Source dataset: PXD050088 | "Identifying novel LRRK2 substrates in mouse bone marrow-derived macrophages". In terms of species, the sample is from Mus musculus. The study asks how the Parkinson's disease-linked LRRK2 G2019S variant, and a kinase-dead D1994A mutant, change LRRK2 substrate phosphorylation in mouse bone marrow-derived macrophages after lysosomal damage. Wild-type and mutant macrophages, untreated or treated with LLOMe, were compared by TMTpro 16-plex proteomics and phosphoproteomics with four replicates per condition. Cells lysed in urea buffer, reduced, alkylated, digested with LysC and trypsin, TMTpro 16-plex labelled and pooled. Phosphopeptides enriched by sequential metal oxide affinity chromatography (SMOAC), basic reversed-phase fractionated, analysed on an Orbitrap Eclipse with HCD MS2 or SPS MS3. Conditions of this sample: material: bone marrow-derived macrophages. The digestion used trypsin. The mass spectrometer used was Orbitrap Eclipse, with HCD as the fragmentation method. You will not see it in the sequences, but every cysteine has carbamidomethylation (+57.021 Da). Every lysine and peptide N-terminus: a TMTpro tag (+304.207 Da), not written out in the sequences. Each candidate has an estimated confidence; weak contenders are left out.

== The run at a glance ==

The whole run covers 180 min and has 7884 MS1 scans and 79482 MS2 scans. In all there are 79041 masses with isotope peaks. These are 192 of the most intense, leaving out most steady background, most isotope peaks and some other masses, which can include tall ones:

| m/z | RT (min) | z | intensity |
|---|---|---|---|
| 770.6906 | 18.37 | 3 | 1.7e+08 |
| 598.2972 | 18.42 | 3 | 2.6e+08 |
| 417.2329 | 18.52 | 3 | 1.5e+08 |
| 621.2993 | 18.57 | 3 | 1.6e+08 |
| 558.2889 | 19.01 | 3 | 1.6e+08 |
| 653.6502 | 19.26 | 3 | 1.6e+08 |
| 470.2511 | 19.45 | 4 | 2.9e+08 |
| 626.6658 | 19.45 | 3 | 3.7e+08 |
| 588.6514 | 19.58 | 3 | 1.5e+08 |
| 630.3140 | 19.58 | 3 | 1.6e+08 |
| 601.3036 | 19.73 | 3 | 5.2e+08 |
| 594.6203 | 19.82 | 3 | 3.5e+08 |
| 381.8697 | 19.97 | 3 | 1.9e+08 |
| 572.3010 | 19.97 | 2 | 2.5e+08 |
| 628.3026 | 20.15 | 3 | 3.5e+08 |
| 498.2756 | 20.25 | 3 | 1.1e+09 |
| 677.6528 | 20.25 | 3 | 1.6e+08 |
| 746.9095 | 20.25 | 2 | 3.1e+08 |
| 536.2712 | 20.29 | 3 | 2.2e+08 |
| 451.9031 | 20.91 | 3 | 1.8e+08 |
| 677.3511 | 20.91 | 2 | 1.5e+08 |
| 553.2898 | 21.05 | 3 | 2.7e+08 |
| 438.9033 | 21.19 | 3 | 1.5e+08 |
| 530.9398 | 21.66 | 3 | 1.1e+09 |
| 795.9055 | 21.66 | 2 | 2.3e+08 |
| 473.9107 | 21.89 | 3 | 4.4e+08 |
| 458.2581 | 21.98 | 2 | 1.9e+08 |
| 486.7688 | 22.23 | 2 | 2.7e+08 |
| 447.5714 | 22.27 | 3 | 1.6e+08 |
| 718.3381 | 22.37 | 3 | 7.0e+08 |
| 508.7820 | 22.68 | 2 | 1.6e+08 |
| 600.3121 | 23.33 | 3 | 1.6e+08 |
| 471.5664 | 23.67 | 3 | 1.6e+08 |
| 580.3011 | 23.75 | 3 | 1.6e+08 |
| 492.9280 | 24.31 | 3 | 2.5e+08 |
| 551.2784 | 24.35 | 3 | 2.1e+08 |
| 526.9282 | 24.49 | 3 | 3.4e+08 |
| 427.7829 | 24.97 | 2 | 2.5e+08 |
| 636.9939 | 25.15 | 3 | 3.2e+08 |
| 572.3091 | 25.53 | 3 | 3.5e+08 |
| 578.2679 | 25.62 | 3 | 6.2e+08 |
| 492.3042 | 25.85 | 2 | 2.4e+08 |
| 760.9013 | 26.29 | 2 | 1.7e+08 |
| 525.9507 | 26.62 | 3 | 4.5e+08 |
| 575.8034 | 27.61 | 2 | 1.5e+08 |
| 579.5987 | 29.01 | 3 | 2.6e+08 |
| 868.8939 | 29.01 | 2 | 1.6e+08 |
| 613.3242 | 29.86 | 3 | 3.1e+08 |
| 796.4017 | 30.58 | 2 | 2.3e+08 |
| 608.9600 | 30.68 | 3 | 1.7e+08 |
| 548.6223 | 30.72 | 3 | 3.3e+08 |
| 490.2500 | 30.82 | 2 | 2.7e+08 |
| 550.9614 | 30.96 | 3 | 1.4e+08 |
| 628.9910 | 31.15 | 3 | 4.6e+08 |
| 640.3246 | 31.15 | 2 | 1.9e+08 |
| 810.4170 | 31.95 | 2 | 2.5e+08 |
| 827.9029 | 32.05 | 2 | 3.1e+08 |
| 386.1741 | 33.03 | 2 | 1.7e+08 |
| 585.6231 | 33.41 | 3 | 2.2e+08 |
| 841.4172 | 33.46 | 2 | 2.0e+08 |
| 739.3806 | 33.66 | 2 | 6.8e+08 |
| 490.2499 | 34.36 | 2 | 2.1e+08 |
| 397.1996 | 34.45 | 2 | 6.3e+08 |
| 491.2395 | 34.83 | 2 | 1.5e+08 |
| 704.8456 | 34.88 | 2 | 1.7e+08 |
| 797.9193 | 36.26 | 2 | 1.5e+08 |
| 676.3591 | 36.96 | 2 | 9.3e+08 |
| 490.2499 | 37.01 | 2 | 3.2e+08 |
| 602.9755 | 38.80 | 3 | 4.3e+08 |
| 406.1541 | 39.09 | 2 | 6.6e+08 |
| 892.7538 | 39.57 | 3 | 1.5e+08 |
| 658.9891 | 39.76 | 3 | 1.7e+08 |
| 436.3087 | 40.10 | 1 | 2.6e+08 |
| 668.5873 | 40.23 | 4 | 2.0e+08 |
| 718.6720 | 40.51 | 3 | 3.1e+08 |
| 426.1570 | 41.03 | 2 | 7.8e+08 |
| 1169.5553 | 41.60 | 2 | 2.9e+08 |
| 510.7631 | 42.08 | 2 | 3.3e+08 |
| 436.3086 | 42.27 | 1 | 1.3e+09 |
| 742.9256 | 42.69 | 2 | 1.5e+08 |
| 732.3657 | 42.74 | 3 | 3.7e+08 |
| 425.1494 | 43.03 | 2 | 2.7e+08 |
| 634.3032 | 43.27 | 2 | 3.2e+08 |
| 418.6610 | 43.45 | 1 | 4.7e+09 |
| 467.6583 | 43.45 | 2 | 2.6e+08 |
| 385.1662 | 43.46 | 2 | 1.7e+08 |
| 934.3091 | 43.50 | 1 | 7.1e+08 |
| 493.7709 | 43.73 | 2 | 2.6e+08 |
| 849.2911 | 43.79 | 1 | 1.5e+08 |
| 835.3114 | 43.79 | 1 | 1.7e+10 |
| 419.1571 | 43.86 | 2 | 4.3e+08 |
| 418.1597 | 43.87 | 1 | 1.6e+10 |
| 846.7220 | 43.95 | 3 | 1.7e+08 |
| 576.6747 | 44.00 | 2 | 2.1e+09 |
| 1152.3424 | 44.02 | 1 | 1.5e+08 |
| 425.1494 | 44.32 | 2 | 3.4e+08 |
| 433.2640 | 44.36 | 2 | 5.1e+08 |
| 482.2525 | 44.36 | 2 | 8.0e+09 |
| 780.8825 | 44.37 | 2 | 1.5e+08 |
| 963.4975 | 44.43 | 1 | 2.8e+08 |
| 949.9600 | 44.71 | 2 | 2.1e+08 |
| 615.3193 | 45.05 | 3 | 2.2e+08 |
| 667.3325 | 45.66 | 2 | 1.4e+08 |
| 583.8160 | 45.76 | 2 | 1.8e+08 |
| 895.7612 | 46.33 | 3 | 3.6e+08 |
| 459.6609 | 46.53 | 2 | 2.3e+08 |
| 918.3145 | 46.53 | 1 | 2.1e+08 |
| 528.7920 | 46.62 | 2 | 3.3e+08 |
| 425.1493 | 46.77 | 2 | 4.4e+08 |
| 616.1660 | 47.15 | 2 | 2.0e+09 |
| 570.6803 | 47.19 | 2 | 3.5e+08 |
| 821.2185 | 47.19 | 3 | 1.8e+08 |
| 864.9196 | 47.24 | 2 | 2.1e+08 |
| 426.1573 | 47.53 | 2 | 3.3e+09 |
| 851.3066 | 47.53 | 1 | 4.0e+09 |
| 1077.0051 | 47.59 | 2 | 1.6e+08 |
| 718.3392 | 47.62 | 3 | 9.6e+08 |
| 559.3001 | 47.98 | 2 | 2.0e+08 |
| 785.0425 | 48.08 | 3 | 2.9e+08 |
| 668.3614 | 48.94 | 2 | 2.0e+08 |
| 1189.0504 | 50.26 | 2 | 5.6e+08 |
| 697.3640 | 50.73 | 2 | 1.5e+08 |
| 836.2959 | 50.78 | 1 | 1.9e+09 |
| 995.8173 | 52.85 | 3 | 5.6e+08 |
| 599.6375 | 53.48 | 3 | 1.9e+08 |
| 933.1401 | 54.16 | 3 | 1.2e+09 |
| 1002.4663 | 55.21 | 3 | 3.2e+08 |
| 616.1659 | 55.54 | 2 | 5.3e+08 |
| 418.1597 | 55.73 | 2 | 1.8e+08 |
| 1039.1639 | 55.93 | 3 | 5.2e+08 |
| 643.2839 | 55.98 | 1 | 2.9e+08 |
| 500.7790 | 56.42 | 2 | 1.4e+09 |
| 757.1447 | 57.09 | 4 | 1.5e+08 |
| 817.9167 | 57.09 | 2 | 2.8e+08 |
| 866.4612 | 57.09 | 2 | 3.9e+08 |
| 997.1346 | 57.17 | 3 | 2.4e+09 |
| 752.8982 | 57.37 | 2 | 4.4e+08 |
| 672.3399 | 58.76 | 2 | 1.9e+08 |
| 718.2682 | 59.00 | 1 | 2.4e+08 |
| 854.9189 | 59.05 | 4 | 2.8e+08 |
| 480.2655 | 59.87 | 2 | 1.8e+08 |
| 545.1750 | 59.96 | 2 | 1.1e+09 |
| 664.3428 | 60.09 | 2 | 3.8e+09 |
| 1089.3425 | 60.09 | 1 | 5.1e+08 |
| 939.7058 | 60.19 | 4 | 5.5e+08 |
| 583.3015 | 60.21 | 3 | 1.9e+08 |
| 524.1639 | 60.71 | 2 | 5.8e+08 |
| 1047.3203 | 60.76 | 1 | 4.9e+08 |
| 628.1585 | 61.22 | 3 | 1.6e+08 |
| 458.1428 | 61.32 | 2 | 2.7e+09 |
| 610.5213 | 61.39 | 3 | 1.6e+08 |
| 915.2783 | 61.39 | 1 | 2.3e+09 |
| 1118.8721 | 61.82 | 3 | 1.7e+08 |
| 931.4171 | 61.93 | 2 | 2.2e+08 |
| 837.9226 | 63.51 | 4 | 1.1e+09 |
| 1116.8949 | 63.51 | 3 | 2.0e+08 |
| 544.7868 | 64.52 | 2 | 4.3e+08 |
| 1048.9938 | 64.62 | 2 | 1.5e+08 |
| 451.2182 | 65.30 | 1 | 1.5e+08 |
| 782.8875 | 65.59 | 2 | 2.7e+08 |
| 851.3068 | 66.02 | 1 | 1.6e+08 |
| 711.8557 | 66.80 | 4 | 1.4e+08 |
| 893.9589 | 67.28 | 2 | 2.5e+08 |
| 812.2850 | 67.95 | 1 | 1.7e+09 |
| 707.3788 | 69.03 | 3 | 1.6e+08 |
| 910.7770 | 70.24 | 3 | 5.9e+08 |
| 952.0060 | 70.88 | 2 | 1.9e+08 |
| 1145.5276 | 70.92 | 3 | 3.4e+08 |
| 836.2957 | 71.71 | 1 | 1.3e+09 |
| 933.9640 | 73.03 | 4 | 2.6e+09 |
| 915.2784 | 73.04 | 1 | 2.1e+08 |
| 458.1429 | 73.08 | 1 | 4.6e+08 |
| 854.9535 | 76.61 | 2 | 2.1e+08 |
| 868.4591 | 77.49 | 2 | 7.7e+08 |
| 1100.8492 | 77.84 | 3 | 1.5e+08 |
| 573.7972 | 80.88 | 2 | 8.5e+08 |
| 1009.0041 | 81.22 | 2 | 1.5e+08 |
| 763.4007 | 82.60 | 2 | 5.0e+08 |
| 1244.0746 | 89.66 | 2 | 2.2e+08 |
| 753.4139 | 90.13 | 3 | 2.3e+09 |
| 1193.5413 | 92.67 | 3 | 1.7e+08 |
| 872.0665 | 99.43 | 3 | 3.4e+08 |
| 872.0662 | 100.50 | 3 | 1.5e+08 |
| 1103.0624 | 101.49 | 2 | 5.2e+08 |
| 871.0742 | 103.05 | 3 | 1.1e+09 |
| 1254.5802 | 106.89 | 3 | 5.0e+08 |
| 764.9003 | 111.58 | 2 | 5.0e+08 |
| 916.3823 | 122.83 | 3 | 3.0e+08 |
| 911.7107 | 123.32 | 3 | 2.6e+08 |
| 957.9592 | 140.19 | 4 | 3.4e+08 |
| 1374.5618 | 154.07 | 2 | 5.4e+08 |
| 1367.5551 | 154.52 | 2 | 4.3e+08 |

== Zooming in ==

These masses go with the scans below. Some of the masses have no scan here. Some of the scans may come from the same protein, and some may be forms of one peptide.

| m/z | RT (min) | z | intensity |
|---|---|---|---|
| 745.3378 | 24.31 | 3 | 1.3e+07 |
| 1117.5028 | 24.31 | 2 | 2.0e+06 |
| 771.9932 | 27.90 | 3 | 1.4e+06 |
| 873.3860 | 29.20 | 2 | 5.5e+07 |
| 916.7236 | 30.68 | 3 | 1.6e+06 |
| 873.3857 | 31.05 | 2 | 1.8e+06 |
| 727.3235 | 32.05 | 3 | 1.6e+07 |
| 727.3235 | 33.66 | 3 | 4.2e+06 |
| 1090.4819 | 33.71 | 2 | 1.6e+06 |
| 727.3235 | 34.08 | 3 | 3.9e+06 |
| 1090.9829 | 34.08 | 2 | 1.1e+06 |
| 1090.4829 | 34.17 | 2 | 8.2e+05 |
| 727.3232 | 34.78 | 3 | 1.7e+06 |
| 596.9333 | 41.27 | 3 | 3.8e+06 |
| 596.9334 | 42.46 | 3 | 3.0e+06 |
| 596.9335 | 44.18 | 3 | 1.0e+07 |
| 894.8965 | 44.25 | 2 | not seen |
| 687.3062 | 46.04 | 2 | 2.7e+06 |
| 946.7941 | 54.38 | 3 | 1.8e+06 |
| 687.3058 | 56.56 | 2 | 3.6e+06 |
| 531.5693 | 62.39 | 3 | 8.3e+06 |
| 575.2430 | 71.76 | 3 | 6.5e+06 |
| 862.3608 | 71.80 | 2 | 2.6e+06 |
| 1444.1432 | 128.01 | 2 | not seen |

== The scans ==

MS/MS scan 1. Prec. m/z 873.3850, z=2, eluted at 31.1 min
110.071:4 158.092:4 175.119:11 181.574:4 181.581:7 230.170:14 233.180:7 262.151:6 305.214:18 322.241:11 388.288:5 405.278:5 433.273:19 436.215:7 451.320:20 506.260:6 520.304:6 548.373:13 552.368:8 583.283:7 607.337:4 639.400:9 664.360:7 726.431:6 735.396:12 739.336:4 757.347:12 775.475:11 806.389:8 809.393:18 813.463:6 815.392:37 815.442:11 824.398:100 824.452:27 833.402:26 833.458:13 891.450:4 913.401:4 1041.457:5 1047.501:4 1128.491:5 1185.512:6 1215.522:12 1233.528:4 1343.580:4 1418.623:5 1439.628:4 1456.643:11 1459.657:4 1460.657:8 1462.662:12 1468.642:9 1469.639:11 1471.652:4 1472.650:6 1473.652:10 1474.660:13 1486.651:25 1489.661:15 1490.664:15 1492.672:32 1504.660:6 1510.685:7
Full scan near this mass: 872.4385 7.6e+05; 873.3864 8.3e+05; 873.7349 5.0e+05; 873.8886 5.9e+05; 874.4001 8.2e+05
Peak labels: 175.119 y(1), 262.151 y(2), 436.215 y(4), 583.283 y(5), 757.347 y(7), 433.273 b(1), 520.304 b(2), 607.337 b(3), 664.360 b(4), 735.396 b(5), 158.092 y(1)-NH3, 739.336 y(7)-H2O, 913.401 y(9)-H3PO4, 1041.457 y(11)-H3PO4, 1128.491 y(12)-H3PO4, 1215.522 y(13)-H3PO4, 891.450 b(7)-H3PO4, 405.278 a(1), 824.398 precursor-H3PO4 2+, 305.214 tag ion
Potential peptides:
#1 QSSGASS[Phospho]SSFSSSR (60%)
#2 QSSGAS[Phospho]SSSFSSSR (25%)
#3 QSSGASSSS[Phospho]FSSSR (5%)
#4 QSSGASSS[Phospho]SFSSSR (5%)

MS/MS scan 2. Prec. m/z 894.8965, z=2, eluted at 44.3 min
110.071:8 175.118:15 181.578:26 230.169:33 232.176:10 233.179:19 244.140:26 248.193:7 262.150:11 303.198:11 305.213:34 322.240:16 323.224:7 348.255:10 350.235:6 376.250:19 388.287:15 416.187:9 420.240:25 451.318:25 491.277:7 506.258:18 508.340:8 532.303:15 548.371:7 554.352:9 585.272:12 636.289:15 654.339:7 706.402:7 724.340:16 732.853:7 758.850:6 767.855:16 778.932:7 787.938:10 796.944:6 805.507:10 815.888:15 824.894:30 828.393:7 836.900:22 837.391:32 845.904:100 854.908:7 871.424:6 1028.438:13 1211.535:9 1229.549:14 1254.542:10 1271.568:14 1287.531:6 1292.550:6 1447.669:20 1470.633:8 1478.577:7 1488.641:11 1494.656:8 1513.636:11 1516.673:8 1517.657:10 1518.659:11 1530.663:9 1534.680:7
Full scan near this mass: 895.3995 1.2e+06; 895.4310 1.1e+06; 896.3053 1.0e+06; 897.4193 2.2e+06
Peak labels: 175.118 y(1), 420.240 b(1), 491.277 b(2), 654.339 b(3), 1447.669 b(11), 724.340 b(11) 2+, 244.140 y(2)-H3PO4, 416.187 y(4)-H3PO4, 1271.568 y(12)-H3PO4, 636.289 y(12)-H3PO4 2+, 758.850 b(12)-H3PO4 2+, 845.904 precursor-H3PO4 2+, 305.213 tag ion
Potential peptides:
#1 DAYSSFGSRGDS[Phospho]R (99%)

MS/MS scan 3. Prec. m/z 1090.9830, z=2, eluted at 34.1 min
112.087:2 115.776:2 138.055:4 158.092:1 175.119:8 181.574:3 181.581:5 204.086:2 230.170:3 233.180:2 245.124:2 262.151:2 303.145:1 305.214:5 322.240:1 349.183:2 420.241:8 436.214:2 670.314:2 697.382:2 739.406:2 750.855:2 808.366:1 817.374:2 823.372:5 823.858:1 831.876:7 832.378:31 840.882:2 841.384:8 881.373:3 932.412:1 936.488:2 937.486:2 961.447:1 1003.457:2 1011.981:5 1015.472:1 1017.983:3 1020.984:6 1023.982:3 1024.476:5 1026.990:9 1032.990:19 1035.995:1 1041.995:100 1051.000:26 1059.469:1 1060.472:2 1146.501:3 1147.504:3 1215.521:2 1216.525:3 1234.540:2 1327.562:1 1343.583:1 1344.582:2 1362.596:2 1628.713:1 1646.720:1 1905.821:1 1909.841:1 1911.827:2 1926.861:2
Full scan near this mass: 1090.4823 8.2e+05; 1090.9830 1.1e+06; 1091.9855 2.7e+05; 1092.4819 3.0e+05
Peak labels: 175.119 y(1), 262.151 y(2), 349.183 y(3), 436.214 y(4), 670.314 y(6), 1059.469 y(11), 1146.501 y(12), 420.241 b(1), 739.406 b(3), 158.092 y(1)-NH3, 245.124 y(2)-NH3, 1215.521 y(13)-H3PO4, 1343.583 y(14)-H3PO4, 831.876 y(16)-H3PO4 2+, 936.488 b(5)-H3PO4, 112.087 imm(R-NH3), 305.214 tag ion, 832.378 y(16)-H3PO4 2+ 13C, 937.486 b(5)-H3PO4 13C, 1060.472 y(11) 13C, 1147.504 y(12) 13C, 1216.525 y(13)-H3PO4 13C, 1344.582 y(14)-H3PO4 13C
Potential peptides:
#1 DYRQS[Phospho]SGASSSSFSSSR as its M+1 isotope (85%)

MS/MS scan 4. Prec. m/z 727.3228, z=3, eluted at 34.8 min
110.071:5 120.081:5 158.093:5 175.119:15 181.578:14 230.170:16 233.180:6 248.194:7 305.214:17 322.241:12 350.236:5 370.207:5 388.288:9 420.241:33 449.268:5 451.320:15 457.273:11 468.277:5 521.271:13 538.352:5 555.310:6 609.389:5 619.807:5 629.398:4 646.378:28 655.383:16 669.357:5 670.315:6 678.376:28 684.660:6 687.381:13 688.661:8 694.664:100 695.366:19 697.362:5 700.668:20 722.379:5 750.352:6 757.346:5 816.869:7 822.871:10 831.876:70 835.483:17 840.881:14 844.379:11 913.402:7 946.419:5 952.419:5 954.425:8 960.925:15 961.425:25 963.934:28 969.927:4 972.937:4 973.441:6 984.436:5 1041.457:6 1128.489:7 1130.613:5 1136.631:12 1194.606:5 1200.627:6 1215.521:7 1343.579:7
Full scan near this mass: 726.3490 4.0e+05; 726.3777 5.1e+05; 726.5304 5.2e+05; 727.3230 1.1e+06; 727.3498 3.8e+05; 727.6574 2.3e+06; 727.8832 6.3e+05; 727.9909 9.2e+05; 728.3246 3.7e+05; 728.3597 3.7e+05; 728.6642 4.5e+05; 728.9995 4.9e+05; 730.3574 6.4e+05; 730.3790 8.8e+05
Peak labels: 175.119 y(1), 670.315 y(6), 757.346 y(7), 844.379 y(8), 420.241 b(1), 370.207 b(3) 2+, 521.271 b(6) 2+, 158.093 y(1)-NH3, 913.402 y(9)-H3PO4, 984.436 y(10)-H3PO4, 1041.457 y(11)-H3PO4, 1128.489 y(12)-H3PO4, 1215.521 y(13)-H3PO4, 1343.579 y(14)-H3PO4, 831.876 y(16)-H3PO4 2+, 722.379 b(3)-NH3, 619.807 b(9)-H3PO4 2+, 750.352 b(12)-H3PO4 2+, 555.310 a(2), 694.664 precursor-H3PO4 3+, 120.081 imm(F), 305.214 tag ion
Potential peptides:
#1 DYRQSSGAS[Phospho]SSSFSSSR (98%)

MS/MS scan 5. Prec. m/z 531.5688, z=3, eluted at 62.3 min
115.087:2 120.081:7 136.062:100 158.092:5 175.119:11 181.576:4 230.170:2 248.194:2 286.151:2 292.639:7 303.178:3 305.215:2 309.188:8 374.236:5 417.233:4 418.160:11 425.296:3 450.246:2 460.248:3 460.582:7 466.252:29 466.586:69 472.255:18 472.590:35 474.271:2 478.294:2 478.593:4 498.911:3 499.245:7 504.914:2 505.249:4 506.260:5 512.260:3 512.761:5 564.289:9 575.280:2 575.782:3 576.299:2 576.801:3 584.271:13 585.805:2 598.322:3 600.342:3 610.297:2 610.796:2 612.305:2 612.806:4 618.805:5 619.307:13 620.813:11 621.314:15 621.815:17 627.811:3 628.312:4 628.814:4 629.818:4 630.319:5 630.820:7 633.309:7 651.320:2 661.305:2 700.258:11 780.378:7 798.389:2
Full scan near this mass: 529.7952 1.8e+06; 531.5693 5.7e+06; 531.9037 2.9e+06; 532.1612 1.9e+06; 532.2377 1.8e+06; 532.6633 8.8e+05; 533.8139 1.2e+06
Peak labels: 175.119 y(1), 303.178 y(3), 450.246 y(4), 564.289 y(6), 158.092 y(1)-NH3, 286.151 y(3)-NH3, 633.309 y(7)-H3PO4, 780.378 y(8)-H3PO4, 512.260 y(10)-H3PO4 2+, 309.188 b(3)-H3PO4 2+, 498.911 precursor-H3PO4 3+, 120.081 imm(F), 305.215 tag ion
Potential peptides:
#1 S[Phospho]SRFS[Phospho]GGFGAR (60%)
#2 S[Phospho]S[Phospho]RFSGGFGAR (25%)

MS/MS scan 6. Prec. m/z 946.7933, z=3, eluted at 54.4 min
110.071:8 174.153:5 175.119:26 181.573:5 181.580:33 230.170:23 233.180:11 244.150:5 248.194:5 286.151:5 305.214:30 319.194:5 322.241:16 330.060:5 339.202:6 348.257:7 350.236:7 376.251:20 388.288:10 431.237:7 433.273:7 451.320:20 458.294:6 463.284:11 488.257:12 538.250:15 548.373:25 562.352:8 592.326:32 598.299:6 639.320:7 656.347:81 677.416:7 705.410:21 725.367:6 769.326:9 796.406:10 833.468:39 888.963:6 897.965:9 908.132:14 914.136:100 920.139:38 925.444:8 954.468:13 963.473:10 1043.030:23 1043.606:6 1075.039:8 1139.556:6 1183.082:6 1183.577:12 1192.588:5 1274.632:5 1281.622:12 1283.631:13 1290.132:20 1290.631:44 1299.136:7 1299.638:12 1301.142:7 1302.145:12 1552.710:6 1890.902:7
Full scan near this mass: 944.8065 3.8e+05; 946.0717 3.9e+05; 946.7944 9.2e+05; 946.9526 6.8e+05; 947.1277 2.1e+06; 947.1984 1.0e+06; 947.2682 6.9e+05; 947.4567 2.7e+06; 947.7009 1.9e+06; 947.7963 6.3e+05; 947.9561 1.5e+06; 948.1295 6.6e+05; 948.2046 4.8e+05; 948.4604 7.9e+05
Peak labels: 175.119 y(1), 431.237 y(4), 488.257 y(5), 656.347 y(7), 376.251 b(1), 463.284 b(2), 592.326 b(3), 705.410 b(4), 833.468 b(5), 1043.606 b(7), 286.151 y(2)-NH3, 639.320 y(7)-NH3, 725.367 y(8)-H3PO4, 796.406 y(9)-H3PO4, 925.444 y(10)-H3PO4, 598.299 y(12)-H3PO4 2+, 954.468 y(19)-H3PO4 2+, 1075.039 y(21)-H3PO4 2+, 1139.556 y(22)-H3PO4 2+, 1183.082 y(23)-H3PO4 2+, 1043.030 b(17)-H3PO4 2+, 348.257 a(1), 677.416 a(4), 914.136 precursor-H3PO4 3+, 339.202 internal-IQP, 305.214 tag ion, 1183.577 y(23)-H3PO4 2+ 13C
Potential peptides:
#1 ASEIQPLQGTSENREAS[Phospho]PAGGAQR (99%)

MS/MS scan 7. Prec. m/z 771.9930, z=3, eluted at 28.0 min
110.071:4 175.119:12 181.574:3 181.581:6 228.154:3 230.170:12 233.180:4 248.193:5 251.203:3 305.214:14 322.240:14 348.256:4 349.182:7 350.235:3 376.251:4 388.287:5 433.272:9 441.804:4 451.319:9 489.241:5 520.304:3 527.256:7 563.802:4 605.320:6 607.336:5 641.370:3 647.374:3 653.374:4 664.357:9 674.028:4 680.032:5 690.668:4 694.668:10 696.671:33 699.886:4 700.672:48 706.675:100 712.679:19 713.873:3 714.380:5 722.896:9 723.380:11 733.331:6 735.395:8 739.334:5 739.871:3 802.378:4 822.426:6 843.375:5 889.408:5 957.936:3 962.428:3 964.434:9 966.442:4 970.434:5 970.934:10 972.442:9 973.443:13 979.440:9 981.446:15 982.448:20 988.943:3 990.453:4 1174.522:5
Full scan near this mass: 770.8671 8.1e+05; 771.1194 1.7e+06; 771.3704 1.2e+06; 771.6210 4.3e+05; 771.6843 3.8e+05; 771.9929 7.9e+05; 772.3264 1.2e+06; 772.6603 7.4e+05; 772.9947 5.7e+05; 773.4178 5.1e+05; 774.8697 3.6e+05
Peak labels: 175.119 y(1), 349.182 y(3), 433.272 b(1), 520.304 b(2), 607.336 b(3), 664.357 b(4), 735.395 b(5), 822.426 b(6), 489.241 y(5)-H3PO4, 527.256 y(10)-H3PO4 2+, 739.334 precursor-H3PO4 3+, 305.214 tag ion
Potential peptides:
#1 QSSGASS[Phospho]SSFSSSRAS[Phospho]SSR (20%)
#2 QSSGASSSS[Phospho]FSSSRAS[Phospho]SSR (15%)
#3 QSSGASSS[Phospho]SFSSSRAS[Phospho]SSR (15%)

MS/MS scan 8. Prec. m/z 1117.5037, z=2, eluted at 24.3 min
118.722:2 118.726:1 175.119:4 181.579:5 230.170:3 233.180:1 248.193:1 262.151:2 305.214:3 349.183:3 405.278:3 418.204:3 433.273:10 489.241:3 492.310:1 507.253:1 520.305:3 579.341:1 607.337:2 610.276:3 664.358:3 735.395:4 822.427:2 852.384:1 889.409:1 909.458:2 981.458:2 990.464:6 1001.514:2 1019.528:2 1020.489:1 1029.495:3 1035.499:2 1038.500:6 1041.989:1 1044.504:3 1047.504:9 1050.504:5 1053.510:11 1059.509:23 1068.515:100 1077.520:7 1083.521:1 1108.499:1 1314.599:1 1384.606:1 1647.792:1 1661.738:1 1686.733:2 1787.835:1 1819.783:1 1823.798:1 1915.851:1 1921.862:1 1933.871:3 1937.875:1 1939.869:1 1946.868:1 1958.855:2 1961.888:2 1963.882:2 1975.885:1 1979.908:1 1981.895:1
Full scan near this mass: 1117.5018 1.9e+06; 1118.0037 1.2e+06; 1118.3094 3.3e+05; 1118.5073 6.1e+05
Peak labels: 175.119 y(1), 262.151 y(2), 349.183 y(3), 433.273 b(1), 520.305 b(2), 607.337 b(3), 664.358 b(4), 735.395 b(5), 822.427 b(6), 909.458 b(7), 1083.521 b(9), 1647.792 b(14), 418.204 y(4)-H3PO4, 489.241 y(5)-H3PO4, 1053.510 y(10)-H3PO4, 1314.599 y(13)-H3PO4, 852.384 y(18)-H3PO4 2+, 1787.835 b(16)-H3PO4, 981.458 b(18)-H3PO4 2+, 405.278 a(1), 492.310 a(2), 579.341 a(3), 1068.515 precursor-H3PO4 2+, 1108.499 precursor-H2O 2+, 305.214 tag ion
Potential peptides:
#1 QSSGASSSSFSSSRAS[Phospho]SSR (75%)
#2 QSSGASSSSFS[Phospho]SSRASSSR (10%)
#3 QSSGASSSSFSS[Phospho]SRASSSR (5%)
#4 QSSGASSSSFSSS[Phospho]RASSSR (5%)

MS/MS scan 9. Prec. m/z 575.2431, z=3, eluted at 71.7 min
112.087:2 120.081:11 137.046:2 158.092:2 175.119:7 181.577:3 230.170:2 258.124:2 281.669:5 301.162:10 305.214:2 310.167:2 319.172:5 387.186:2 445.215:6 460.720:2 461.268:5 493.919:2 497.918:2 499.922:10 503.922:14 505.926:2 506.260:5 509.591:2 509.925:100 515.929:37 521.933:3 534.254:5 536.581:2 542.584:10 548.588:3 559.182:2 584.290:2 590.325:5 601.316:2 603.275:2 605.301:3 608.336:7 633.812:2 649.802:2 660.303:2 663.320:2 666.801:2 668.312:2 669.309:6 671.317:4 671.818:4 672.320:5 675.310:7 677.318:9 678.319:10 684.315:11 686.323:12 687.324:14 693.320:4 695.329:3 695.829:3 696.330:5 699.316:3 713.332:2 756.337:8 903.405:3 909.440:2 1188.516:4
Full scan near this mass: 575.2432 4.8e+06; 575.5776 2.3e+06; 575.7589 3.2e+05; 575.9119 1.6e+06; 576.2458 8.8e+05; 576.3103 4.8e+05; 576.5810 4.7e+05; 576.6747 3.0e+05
Peak labels: 175.119 y(1), 319.172 y(3), 158.092 y(1)-NH3, 301.162 y(3)-H2O, 445.215 y(5)-H3PO4, 601.316 y(6)-H3PO4, 387.186 y(8)-H3PO4 2+, 460.720 y(9)-H3PO4 2+, 534.254 y(10)-H3PO4 2+, 461.268 b(2)-H3PO4, 608.336 b(3)-H3PO4, 678.319 a(3), 542.584 precursor-H3PO4 3+, 112.087 imm(R-NH3), 120.081 imm(F), 305.214 tag ion
Potential peptides:
#1 SS[Phospho]FFGDRGS[Phospho]GSR (65%)
#2 S[Phospho]SFFGDRGS[Phospho]GSR (25%)

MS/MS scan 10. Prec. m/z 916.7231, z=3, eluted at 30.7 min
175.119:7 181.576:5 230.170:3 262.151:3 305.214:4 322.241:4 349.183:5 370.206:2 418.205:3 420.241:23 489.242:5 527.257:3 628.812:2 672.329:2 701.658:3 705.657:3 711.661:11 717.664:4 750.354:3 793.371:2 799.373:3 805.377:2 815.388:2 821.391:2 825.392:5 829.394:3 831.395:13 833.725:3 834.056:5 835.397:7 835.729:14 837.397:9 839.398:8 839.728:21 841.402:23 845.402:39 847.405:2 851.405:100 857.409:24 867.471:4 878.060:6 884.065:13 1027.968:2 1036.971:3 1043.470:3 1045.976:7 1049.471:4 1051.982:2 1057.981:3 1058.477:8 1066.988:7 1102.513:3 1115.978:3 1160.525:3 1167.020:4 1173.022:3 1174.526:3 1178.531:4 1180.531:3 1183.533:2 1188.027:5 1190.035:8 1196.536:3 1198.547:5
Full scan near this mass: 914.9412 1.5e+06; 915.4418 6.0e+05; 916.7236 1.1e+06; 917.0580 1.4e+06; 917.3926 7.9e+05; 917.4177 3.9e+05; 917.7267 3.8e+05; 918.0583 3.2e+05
Peak labels: 175.119 y(1), 262.151 y(2), 349.183 y(3), 420.241 b(1), 370.206 b(3) 2+, 867.471 b(4), 628.812 b(9) 2+, 672.329 b(10) 2+, 418.205 y(4)-H3PO4, 489.242 y(5)-H3PO4, 527.257 y(10)-H3PO4 2+, 1115.978 y(21)-H3PO4 2+, 750.354 b(12)-H3PO4 2+, 884.065 precursor-H3PO4 3+, 305.214 tag ion
Potential peptides:
#1 DYRQSSGASSSS[Phospho]FSSSRAS[Phospho]SSR (40%)
#2 DYRQSSGASSS[Phospho]SFSSSRAS[Phospho]SSR (20%)

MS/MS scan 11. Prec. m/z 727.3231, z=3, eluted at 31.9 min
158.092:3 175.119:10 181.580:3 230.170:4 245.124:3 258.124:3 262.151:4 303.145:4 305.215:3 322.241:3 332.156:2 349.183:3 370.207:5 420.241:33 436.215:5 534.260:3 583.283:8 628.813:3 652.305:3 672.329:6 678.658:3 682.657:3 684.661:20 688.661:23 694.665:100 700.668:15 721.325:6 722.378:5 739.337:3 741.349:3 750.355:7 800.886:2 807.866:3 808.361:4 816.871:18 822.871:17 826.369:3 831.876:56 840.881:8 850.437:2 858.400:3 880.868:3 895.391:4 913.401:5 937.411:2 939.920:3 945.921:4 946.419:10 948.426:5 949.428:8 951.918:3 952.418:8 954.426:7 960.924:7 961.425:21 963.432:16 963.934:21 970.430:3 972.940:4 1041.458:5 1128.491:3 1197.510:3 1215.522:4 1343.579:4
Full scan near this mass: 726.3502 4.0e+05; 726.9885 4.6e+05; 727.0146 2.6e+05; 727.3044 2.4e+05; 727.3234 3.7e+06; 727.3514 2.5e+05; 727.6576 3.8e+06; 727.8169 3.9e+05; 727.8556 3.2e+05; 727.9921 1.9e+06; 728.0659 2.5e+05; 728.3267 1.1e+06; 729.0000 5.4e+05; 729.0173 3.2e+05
Same precursor as scan 4, but 3 min earlier. A modification may sit on another residue here, which would move the fragments between the two sites. The peaks in common include scan 4's b(1), b(3) 2+ and y(1).
Peak labels: 175.119 y(1), 262.151 y(2), 349.183 y(3), 436.215 y(4), 583.283 y(5), 880.868 y(16) 2+, 420.241 b(1), 370.207 b(3) 2+, 628.813 b(9) 2+, 672.329 b(10) 2+, 158.092 y(1)-NH3, 245.124 y(2)-NH3, 332.156 y(3)-NH3, 652.305 y(6)-H3PO4, 739.337 y(7)-H3PO4, 826.369 y(8)-H3PO4, 913.401 y(9)-H3PO4, 1041.458 y(11)-H3PO4, 1128.491 y(12)-H3PO4, 1215.522 y(13)-H3PO4, 1343.579 y(14)-H3PO4, 831.876 y(16)-H3PO4 2+, 722.378 b(3)-NH3, 850.437 b(4)-NH3, 750.355 b(12)-H3PO4 2+, 694.665 precursor-H3PO4 3+, 721.325 precursor-H2O 3+, 305.215 tag ion
Potential peptides:
#1 DYRQSSGASSSS[Phospho]FSSSR (75%)
#2 DYRQSSGASSS[Phospho]SFSSSR (20%)

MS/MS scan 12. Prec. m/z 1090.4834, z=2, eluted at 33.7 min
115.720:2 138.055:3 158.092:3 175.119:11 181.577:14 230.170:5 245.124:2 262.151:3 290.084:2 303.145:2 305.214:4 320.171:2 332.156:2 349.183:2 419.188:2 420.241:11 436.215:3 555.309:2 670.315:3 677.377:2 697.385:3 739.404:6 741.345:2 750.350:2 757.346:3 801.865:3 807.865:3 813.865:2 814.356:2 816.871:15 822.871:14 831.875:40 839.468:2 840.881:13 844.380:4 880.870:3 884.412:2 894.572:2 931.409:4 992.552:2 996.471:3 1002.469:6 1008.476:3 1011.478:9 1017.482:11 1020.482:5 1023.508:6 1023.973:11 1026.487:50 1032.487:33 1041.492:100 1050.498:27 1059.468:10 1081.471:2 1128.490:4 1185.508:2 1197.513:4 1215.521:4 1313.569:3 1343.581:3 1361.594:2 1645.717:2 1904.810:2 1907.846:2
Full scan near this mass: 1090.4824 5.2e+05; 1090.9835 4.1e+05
Same neutral mass as scan 4, at another charge. A modification may sit on another residue here, which would move the fragments between the two sites. Shared peaks include that scan's b(1), y(1), y(6), y(7) and y(8).
Peak labels: 175.119 y(1), 262.151 y(2), 349.183 y(3), 436.215 y(4), 670.315 y(6), 757.346 y(7), 844.380 y(8), 931.409 y(9), 1059.468 y(11), 880.870 y(16) 2+, 420.241 b(1), 739.404 b(3), 158.092 y(1)-NH3, 245.124 y(2)-NH3, 332.156 y(3)-NH3, 419.188 y(4)-NH3, 1128.490 y(12)-H3PO4, 1215.521 y(13)-H3PO4, 1343.581 y(14)-H3PO4, 831.875 y(16)-H3PO4 2+, 1023.508 b(6)-H3PO4, 750.350 b(12)-H3PO4 2+, 555.309 a(2), 1041.492 precursor-H3PO4 2+, 1081.471 precursor-H2O 2+, 320.171 internal-YR, 305.214 tag ion
Potential peptides:
#1 DYRQSS[Phospho]GASSSSFSSSR (85%)
#2 DYRQS[Phospho]SGASSSSFSSSR (10%)

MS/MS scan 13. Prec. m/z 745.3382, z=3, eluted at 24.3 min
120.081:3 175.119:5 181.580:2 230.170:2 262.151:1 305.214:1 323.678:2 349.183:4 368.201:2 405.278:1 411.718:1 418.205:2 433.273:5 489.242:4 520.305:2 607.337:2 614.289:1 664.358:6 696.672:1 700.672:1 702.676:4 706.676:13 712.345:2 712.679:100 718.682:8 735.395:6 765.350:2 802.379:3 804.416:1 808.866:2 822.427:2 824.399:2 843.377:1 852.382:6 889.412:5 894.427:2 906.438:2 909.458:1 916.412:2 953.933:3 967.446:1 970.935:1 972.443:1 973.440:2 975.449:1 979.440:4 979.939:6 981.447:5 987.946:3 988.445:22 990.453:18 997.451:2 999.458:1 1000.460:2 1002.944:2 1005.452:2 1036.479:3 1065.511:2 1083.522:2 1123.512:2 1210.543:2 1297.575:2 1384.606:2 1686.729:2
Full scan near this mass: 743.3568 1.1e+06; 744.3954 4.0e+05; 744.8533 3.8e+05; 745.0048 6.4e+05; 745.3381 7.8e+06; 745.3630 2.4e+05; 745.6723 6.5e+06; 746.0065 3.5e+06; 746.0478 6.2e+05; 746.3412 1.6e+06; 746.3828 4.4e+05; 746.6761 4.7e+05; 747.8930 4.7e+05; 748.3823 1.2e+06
Peak labels: 175.119 y(1), 262.151 y(2), 349.183 y(3), 433.273 b(1), 520.305 b(2), 607.337 b(3), 664.358 b(4), 735.395 b(5), 822.427 b(6), 909.458 b(7), 1083.522 b(9), 824.399 b(14) 2+, 418.205 y(4)-H3PO4, 489.242 y(5)-H3PO4, 906.438 y(9)-H3PO4, 614.289 y(12)-H3PO4 2+, 765.350 y(16)-H3PO4 2+, 808.866 y(17)-H3PO4 2+, 852.382 y(18)-H3PO4 2+, 804.416 b(6)-H2O, 1065.511 b(9)-H2O, 894.427 b(16)-H3PO4 2+, 405.278 a(1), 712.679 precursor-H3PO4 3+, 120.081 imm(F), 305.214 tag ion
Potential peptides:
#1 QSSGASSSSFSSSRAS[Phospho]SSR (95%)

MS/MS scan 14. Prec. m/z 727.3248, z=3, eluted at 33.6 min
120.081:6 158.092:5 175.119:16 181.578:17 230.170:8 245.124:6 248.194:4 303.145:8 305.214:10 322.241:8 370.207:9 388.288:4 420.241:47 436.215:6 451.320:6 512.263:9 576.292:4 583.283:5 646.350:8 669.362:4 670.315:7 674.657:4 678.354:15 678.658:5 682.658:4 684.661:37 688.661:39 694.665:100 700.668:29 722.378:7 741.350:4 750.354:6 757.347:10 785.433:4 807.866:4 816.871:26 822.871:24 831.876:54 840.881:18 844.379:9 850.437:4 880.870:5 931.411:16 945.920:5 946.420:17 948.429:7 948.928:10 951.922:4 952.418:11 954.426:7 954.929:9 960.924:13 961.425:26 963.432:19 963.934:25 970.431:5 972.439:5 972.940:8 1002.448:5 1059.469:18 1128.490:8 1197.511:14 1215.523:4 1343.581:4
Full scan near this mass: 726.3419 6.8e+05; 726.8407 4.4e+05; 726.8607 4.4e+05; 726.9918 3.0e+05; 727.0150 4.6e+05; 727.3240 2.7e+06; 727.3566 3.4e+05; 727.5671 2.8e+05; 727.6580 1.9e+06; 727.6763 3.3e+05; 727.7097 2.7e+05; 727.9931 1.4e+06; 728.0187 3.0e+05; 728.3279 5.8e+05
Same neutral mass as scan 12, at another charge and at about the same time. Shared peaks include scan 12's y(1), y(4), y(6), y(7), y(8), y(9), y(11) and y(16) 2+.
Peak labels: 175.119 y(1), 436.215 y(4), 583.283 y(5), 670.315 y(6), 757.347 y(7), 844.379 y(8), 931.411 y(9), 1002.448 y(10), 1059.469 y(11), 880.870 y(16) 2+, 420.241 b(1), 370.207 b(3) 2+, 158.092 y(1)-NH3, 245.124 y(2)-NH3, 1128.490 y(12)-H3PO4, 1215.523 y(13)-H3PO4, 1343.581 y(14)-H3PO4, 831.876 y(16)-H3PO4 2+, 722.378 b(3)-NH3, 850.437 b(4)-NH3, 512.263 b(6)-H3PO4 2+, 576.292 b(8)-H3PO4 2+, 750.354 b(12)-H3PO4 2+, 694.665 precursor-H3PO4 3+, 120.081 imm(F), 305.214 tag ion
Potential peptides:
#1 DYRQSS[Phospho]GASSSSFSSSR (85%)
#2 DYRQS[Phospho]SGASSSSFSSSR (10%)

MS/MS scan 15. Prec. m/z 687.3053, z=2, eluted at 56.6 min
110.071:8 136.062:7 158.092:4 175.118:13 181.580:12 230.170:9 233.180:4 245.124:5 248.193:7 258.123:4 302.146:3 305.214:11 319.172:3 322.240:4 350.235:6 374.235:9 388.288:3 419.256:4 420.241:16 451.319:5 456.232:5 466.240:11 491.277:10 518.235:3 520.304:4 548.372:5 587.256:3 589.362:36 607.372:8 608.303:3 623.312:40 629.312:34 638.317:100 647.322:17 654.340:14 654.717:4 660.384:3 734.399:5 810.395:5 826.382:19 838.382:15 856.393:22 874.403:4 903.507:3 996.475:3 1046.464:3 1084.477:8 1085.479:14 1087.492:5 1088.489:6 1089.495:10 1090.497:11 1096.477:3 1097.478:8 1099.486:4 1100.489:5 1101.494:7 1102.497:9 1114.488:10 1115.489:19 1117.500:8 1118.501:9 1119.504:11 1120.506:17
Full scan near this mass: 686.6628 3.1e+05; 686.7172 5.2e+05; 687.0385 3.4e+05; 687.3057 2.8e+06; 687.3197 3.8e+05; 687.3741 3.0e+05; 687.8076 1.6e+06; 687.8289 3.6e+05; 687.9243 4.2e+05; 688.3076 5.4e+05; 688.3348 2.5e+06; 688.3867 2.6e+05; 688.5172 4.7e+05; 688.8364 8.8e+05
Against scan 2, this peptide measures about 415.18 Da lighter. Recurring here: that scan's b(1), b(2), b(3) and y(1).
Peak labels: 175.118 y(1), 319.172 y(3), 466.240 y(4), 420.241 b(1), 491.277 b(2), 654.340 b(3), 158.092 y(1)-NH3, 245.124 y(2)-NH3, 302.146 y(3)-NH3, 856.393 y(8)-H3PO4, 810.395 b(5)-H3PO4, 638.317 precursor-H3PO4 2+, 305.214 tag ion
Potential peptides:
#1 DAYSS[Phospho]FGSR (65%)
#2 DAYS[Phospho]SFGSR (35%)

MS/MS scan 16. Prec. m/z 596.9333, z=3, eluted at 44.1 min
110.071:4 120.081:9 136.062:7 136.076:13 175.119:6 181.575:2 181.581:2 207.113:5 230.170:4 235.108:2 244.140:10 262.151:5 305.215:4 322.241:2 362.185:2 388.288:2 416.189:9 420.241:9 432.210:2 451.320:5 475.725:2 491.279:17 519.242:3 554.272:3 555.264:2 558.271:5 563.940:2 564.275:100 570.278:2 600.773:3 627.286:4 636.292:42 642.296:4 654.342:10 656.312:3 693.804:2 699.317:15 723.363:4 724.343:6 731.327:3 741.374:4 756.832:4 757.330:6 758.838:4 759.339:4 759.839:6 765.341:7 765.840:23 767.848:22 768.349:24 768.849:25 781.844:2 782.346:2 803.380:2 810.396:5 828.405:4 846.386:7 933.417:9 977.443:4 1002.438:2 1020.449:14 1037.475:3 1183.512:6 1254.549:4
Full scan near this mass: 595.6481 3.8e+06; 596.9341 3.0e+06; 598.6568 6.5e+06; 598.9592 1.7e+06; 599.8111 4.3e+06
Same neutral mass as scan 2, in a different charge state and at about the same time. Shared peaks include scan 2's b(1), b(2), b(3), b(11) 2+ and y(1).
Peak labels: 175.119 y(1), 420.241 b(1), 491.279 b(2), 654.342 b(3), 741.374 b(4), 828.405 b(5), 724.343 b(11) 2+, 244.140 y(2)-H3PO4, 416.189 y(4)-H3PO4, 432.210 y(8)-H3PO4 2+, 475.725 y(9)-H3PO4 2+, 1037.475 y(10)-H3PO4, 519.242 y(10)-H3PO4 2+, 600.773 y(11)-H3PO4 2+, 636.292 y(12)-H3PO4 2+, 723.363 b(4)-H2O, 810.396 b(5)-H2O, 564.275 precursor-H3PO4 3+, 207.113 internal-AY-CO, 235.108 internal-AY, 120.081 imm(F), 136.076 imm(Y), 305.215 tag ion
Potential peptides:
#1 DAYSSFGSRGDS[Phospho]R (98%)

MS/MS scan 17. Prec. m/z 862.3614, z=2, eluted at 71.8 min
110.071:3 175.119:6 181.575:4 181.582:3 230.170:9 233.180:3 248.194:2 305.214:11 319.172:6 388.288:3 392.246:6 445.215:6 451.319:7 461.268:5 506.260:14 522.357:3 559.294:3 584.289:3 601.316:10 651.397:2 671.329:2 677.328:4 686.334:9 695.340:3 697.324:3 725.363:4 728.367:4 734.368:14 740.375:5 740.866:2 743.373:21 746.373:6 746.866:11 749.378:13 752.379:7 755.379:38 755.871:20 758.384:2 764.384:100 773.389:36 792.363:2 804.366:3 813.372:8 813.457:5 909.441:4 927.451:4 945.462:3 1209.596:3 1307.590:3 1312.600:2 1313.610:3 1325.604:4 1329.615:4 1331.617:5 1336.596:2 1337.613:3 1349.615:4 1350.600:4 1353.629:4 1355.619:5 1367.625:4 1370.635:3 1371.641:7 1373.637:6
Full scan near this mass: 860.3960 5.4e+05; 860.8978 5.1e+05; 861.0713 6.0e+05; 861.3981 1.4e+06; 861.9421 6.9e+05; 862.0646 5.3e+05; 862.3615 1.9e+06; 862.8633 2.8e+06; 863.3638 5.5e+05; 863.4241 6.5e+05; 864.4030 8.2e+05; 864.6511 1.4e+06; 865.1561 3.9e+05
Peak labels: 175.119 y(1), 319.172 y(3), 392.246 b(1), 445.215 y(5)-H3PO4, 601.316 y(6)-H3PO4, 461.268 b(2)-H3PO4, 927.451 b(6)-H3PO4, 1307.590 b(9)-H3PO4, 813.372 precursor-H3PO4 2+, 305.214 tag ion
Potential peptides:
#1 SS[Phospho]FFGDRGS[Phospho]GSR (80%)
#2 S[Phospho]SFFGDRGS[Phospho]GSR (5%)

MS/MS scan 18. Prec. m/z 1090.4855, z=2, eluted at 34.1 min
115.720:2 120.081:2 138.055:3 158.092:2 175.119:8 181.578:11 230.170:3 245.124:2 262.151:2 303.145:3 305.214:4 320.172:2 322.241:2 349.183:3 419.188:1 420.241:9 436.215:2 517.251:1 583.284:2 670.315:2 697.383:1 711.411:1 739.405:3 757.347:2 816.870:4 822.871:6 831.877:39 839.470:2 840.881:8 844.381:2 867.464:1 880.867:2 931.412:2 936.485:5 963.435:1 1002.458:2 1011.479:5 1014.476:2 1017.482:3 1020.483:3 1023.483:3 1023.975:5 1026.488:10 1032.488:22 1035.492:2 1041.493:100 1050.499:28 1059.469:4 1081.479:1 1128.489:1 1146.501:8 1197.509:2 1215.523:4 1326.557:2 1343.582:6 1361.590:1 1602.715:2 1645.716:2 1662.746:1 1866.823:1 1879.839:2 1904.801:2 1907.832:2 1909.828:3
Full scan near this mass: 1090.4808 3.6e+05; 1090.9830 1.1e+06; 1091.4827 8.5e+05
Same neutral mass as scan 14, in a different charge state. A modification may sit on another residue here, which would move the fragments between the two sites. Recurring here: scan 14's y(4), y(5), y(6), y(7), y(8), y(9), y(11) and y(16) 2+.
Peak labels: 175.119 y(1), 262.151 y(2), 349.183 y(3), 436.215 y(4), 583.284 y(5), 670.315 y(6), 757.347 y(7), 844.381 y(8), 931.412 y(9), 1059.469 y(11), 1146.501 y(12), 880.867 y(16) 2+, 420.241 b(1), 739.405 b(3), 867.464 b(4), 158.092 y(1)-NH3, 245.124 y(2)-NH3, 419.188 y(4)-NH3, 1128.489 y(12)-H2O, 1215.523 y(13)-H3PO4, 1343.582 y(14)-H3PO4, 1662.746 y(16)-H3PO4, 831.877 y(16)-H3PO4 2+, 936.485 b(5)-H3PO4, 711.411 a(3), 839.470 a(4), 1041.493 precursor-H3PO4 2+, 1081.479 precursor-H2O 2+, 320.172 internal-YR, 120.081 imm(F), 305.214 tag ion
Potential peptides:
#1 DYRQS[Phospho]SGASSSSFSSSR (98%)

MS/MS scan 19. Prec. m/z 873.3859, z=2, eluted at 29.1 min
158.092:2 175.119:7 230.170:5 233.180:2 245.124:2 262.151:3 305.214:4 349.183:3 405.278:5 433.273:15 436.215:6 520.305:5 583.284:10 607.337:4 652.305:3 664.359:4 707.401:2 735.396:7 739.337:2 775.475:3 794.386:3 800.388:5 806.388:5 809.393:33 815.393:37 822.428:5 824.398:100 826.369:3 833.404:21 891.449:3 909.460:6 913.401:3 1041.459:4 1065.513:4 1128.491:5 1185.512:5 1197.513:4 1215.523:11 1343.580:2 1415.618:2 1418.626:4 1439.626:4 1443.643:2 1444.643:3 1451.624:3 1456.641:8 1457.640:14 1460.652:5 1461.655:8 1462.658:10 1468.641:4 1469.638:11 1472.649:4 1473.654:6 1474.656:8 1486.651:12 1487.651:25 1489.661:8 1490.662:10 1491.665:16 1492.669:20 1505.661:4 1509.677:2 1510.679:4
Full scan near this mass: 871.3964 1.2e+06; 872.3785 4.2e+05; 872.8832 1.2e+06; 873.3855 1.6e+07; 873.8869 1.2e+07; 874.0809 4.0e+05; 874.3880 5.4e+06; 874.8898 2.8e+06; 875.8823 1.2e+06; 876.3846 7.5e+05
Relative to scan 12, the neutral mass is about 434.19 Da lighter. Recurring here: scan 12's y(1), y(2), y(3) and y(4).
Peak labels: 175.119 y(1), 262.151 y(2), 349.183 y(3), 436.215 y(4), 583.284 y(5), 433.273 b(1), 520.305 b(2), 607.337 b(3), 664.359 b(4), 735.396 b(5), 822.428 b(6), 909.460 b(7), 158.092 y(1)-NH3, 245.124 y(2)-NH3, 652.305 y(6)-H3PO4, 739.337 y(7)-H3PO4, 826.369 y(8)-H3PO4, 913.401 y(9)-H3PO4, 1041.459 y(11)-H3PO4, 1128.491 y(12)-H3PO4, 1215.523 y(13)-H3PO4, 891.449 b(7)-H2O, 1065.513 b(9)-H3PO4, 405.278 a(1), 707.401 a(5), 824.398 precursor-H3PO4 2+, 305.214 tag ion
Potential peptides:
#1 QSSGASSSS[Phospho]FSSSR (90%)
#2 QSSGASSS[Phospho]SFSSSR (5%)

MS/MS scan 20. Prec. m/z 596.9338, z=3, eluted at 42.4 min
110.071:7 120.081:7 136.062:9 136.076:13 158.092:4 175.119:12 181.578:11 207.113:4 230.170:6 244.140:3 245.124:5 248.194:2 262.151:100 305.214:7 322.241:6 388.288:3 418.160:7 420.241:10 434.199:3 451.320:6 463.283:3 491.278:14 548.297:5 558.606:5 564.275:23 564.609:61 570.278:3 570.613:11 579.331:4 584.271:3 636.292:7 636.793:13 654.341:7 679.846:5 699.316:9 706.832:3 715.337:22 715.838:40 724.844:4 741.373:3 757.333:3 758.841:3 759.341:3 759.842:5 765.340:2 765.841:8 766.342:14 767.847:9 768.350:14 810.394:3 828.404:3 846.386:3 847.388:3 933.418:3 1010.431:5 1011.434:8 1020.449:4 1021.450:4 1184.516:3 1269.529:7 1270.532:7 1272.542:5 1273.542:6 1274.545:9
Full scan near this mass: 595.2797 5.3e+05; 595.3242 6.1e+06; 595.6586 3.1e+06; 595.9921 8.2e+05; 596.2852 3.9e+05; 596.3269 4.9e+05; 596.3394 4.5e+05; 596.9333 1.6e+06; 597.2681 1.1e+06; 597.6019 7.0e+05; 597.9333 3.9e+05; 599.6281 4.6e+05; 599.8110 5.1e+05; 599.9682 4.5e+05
Same neutral mass as scan 2, at another charge, but 2 min earlier. A modification may sit on another residue here, which would move the fragments between the two sites. Shared peaks include scan 2's b(1), b(2), b(3) and y(1).
Peak labels: 175.119 y(1), 262.151 y(2), 434.199 y(4), 420.241 b(1), 491.278 b(2), 654.341 b(3), 741.373 b(4), 828.404 b(5), 158.092 y(1)-NH3, 244.140 y(2)-H2O, 245.124 y(2)-NH3, 636.292 y(12)-H3PO4 2+, 810.394 b(5)-H2O, 715.337 b(11)-H3PO4 2+, 463.283 a(2), 564.275 precursor-H3PO4 3+, 120.081 imm(F), 136.076 imm(Y), 305.214 tag ion
Potential peptides:
#1 DAYSSFGS[Phospho]RGDSR (95%)

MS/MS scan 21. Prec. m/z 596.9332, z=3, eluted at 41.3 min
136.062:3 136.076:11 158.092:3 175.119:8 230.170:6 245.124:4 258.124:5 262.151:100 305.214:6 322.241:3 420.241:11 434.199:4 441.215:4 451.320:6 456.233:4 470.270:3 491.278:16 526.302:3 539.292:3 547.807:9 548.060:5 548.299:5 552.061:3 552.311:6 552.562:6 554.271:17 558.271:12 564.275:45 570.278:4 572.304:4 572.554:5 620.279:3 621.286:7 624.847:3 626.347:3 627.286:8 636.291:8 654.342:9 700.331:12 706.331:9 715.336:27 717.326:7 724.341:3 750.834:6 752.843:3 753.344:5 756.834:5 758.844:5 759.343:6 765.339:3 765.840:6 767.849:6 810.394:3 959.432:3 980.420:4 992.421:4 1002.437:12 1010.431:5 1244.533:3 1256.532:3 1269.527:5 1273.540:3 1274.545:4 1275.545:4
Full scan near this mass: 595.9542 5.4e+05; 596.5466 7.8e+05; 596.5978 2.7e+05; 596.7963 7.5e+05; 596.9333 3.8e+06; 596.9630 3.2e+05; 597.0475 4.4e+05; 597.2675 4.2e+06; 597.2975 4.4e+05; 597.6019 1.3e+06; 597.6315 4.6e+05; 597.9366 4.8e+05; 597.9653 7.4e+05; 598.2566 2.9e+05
Same precursor as scan 16, but 3 min earlier. A modification may sit on another residue here, which would move the fragments between the two sites. Shared peaks include that scan's b(1), b(2), b(3) and y(1).
Peak labels: 175.119 y(1), 262.151 y(2), 434.199 y(4), 441.215 y(8) 2+, 420.241 b(1), 491.278 b(2), 654.342 b(3), 158.092 y(1)-NH3, 245.124 y(2)-NH3, 717.326 y(7)-NH3, 636.291 y(12)-H3PO4 2+, 810.394 b(5)-H3PO4, 715.336 b(11)-H3PO4 2+, 626.347 a(3), 564.275 precursor-H3PO4 3+, 136.076 imm(Y), 305.214 tag ion
Potential peptides:
#1 DAYSS[Phospho]FGSRGDSR (55%)
#2 DAYS[Phospho]SFGSRGDSR (45%)

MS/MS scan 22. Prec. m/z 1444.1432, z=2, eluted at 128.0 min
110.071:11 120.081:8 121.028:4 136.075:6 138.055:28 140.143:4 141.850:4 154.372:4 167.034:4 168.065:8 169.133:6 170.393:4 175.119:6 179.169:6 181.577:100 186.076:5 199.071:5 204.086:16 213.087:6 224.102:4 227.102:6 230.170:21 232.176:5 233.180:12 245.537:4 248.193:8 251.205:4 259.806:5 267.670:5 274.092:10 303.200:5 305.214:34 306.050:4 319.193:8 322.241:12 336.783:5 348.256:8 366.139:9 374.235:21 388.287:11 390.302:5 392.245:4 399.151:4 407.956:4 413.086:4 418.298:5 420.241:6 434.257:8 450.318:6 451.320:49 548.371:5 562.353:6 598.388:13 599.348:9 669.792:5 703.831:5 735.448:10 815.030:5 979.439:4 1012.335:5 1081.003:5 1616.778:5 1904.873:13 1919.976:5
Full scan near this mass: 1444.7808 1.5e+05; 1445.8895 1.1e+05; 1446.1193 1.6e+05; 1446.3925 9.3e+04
Peak labels: no ion series assigned
Potential peptides: no reliable match

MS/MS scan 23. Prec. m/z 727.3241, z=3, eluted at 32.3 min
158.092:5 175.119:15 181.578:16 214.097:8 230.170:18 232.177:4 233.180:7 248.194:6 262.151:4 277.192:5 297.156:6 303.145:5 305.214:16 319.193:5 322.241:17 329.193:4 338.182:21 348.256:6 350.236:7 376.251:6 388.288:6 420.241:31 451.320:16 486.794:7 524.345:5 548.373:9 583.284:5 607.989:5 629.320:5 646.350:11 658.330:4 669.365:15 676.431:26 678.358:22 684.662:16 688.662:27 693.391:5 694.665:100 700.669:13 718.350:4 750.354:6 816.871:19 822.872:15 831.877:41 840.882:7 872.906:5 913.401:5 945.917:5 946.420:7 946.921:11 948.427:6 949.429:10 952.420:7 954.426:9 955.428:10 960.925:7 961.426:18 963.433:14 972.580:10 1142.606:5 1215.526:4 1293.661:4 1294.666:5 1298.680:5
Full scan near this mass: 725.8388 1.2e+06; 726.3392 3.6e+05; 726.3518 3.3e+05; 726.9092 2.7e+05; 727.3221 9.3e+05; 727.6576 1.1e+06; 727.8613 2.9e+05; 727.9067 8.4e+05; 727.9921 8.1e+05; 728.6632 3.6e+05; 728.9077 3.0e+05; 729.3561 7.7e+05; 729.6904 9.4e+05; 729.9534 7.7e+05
Peak labels: 175.119 y(1), 262.151 y(2), 583.284 y(5), 420.241 b(1), 158.092 y(1)-NH3, 913.401 y(9)-H3PO4, 1215.526 y(13)-H3PO4, 831.877 y(16)-H3PO4 2+, 750.354 b(12)-H3PO4 2+, 954.426 b(16)-H3PO4 2+, 694.665 precursor-H3PO4 3+, 305.214 tag ion
Potential peptides:
#1 DYRQSSGASSSS[Phospho]FSSSR (25%)
#2 DYRQSSGASS[Phospho]SSFSSSR (20%)
#3 DYRQSSGASSS[Phospho]SFSSSR (20%)
#4 DYRQSSGAS[Phospho]SSSFSSSR (15%)

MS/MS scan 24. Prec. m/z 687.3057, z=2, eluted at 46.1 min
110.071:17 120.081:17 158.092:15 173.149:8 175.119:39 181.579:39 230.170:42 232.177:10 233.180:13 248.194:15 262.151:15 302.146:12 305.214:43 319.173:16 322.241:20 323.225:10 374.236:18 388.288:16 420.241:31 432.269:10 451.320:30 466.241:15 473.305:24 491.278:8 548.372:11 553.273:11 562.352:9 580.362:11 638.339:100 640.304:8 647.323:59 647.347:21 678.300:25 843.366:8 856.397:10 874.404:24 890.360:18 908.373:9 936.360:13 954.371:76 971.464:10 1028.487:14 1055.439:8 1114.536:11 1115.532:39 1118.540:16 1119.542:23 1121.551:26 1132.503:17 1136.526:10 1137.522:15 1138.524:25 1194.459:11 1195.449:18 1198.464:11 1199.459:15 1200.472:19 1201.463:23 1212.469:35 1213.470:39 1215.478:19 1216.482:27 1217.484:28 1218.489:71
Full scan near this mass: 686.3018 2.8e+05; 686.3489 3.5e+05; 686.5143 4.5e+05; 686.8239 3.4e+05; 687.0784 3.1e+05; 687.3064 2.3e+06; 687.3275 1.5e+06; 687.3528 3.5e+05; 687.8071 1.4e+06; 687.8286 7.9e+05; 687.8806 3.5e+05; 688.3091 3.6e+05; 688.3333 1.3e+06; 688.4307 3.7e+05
Relative to scan 16, the neutral mass is about 415.18 Da lighter. Shared peaks include scan 16's b(1), b(2) and y(1).
Peak labels: 175.119 y(1), 262.151 y(2), 319.173 y(3), 466.241 y(4), 553.273 y(5), 640.304 y(6), 954.371 y(8), 420.241 b(1), 491.278 b(2), 908.373 b(5), 1055.439 b(6), 158.092 y(1)-NH3, 302.146 y(3)-NH3, 936.360 y(8)-H2O, 890.360 b(5)-H2O, 678.300 precursor-H2O 2+, 120.081 imm(F), 305.214 tag ion
Potential peptides:
#1 DAY[Phospho]SSFGSR (98%)

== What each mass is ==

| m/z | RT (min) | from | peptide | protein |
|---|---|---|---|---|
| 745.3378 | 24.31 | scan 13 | QSSGASSSSFSSSRAS[Phospho]SSR | Ddx3x |
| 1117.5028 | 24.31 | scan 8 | QSSGASSSSFSSSRAS[Phospho]SSR (site uncertain) | Ddx3x |
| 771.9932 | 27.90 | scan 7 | QSSGASS[Phospho]SSFSSSRAS[Phospho]SSR (only a guess) | Ddx3x, if the peptide is right |
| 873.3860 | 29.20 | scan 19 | QSSGASSSS[Phospho]FSSSR (site uncertain) | Ddx3x |
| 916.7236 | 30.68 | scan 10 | DYRQSSGASSSS[Phospho]FSSSRAS[Phospho]SSR (only a guess) | Ddx3x, if the peptide is right |
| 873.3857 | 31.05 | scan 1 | QSSGASS[Phospho]SSFSSSR (site uncertain) | Ddx3x |
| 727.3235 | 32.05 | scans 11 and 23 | DYRQSSGASSSS[Phospho]FSSSR (site uncertain) | Ddx3x |
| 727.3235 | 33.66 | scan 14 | DYRQSS[Phospho]GASSSSFSSSR (site uncertain) | Ddx3x |
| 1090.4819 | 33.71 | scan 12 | DYRQSS[Phospho]GASSSSFSSSR (site uncertain) | Ddx3x |
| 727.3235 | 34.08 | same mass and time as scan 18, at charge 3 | DYRQS[Phospho]SGASSSSFSSSR | Ddx3x |
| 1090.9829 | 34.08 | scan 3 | DYRQS[Phospho]SGASSSSFSSSR as its M+1 isotope | Ddx3x |
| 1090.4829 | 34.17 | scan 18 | DYRQS[Phospho]SGASSSSFSSSR | Ddx3x |
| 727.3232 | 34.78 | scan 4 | DYRQSSGAS[Phospho]SSSFSSSR | Ddx3x |
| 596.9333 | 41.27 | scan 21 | DAYSS[Phospho]FGSRGDSR (site uncertain) | Ddx3x |
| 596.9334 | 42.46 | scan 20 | DAYSSFGS[Phospho]RGDSR | Ddx3x |
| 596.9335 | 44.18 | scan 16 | DAYSSFGSRGDS[Phospho]R | Ddx3x |
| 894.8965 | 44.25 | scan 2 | DAYSSFGSRGDS[Phospho]R | Ddx3x |
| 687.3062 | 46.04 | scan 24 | DAY[Phospho]SSFGSR | Ddx3x (or a close relative) |
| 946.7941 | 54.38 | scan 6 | ASEIQPLQGTSENREAS[Phospho]PAGGAQR | Mfsd6 (or a close relative) |
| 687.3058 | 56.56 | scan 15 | DAYSS[Phospho]FGSR (site uncertain) | Ddx3x (or a close relative) |
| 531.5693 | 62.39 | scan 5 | S[Phospho]SRFS[Phospho]GGFGAR (site uncertain) | Ddx3x |
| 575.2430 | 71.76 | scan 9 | SS[Phospho]FFGDRGS[Phospho]GSR (site uncertain) | Ddx3x |
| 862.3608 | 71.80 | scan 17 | SS[Phospho]FFGDRGS[Phospho]GSR (site uncertain) | Ddx3x |
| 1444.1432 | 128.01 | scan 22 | unassigned | - |

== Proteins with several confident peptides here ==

- Scans 1, 2, 3, 4, 5, 8, 9, 11, 12, 13, 14, 15, 16, 17, 18, 19, 20, 21, 23 and 24: 7 peptides of ATP-dependent RNA helicase DDX3X (Ddx3x, Q62167). These scans cover residues 67-79, 82-93 and 590-622 of its 662 residues. 1 of the peptides could also come from a close relative. Scans 7 and 10 may belong here too.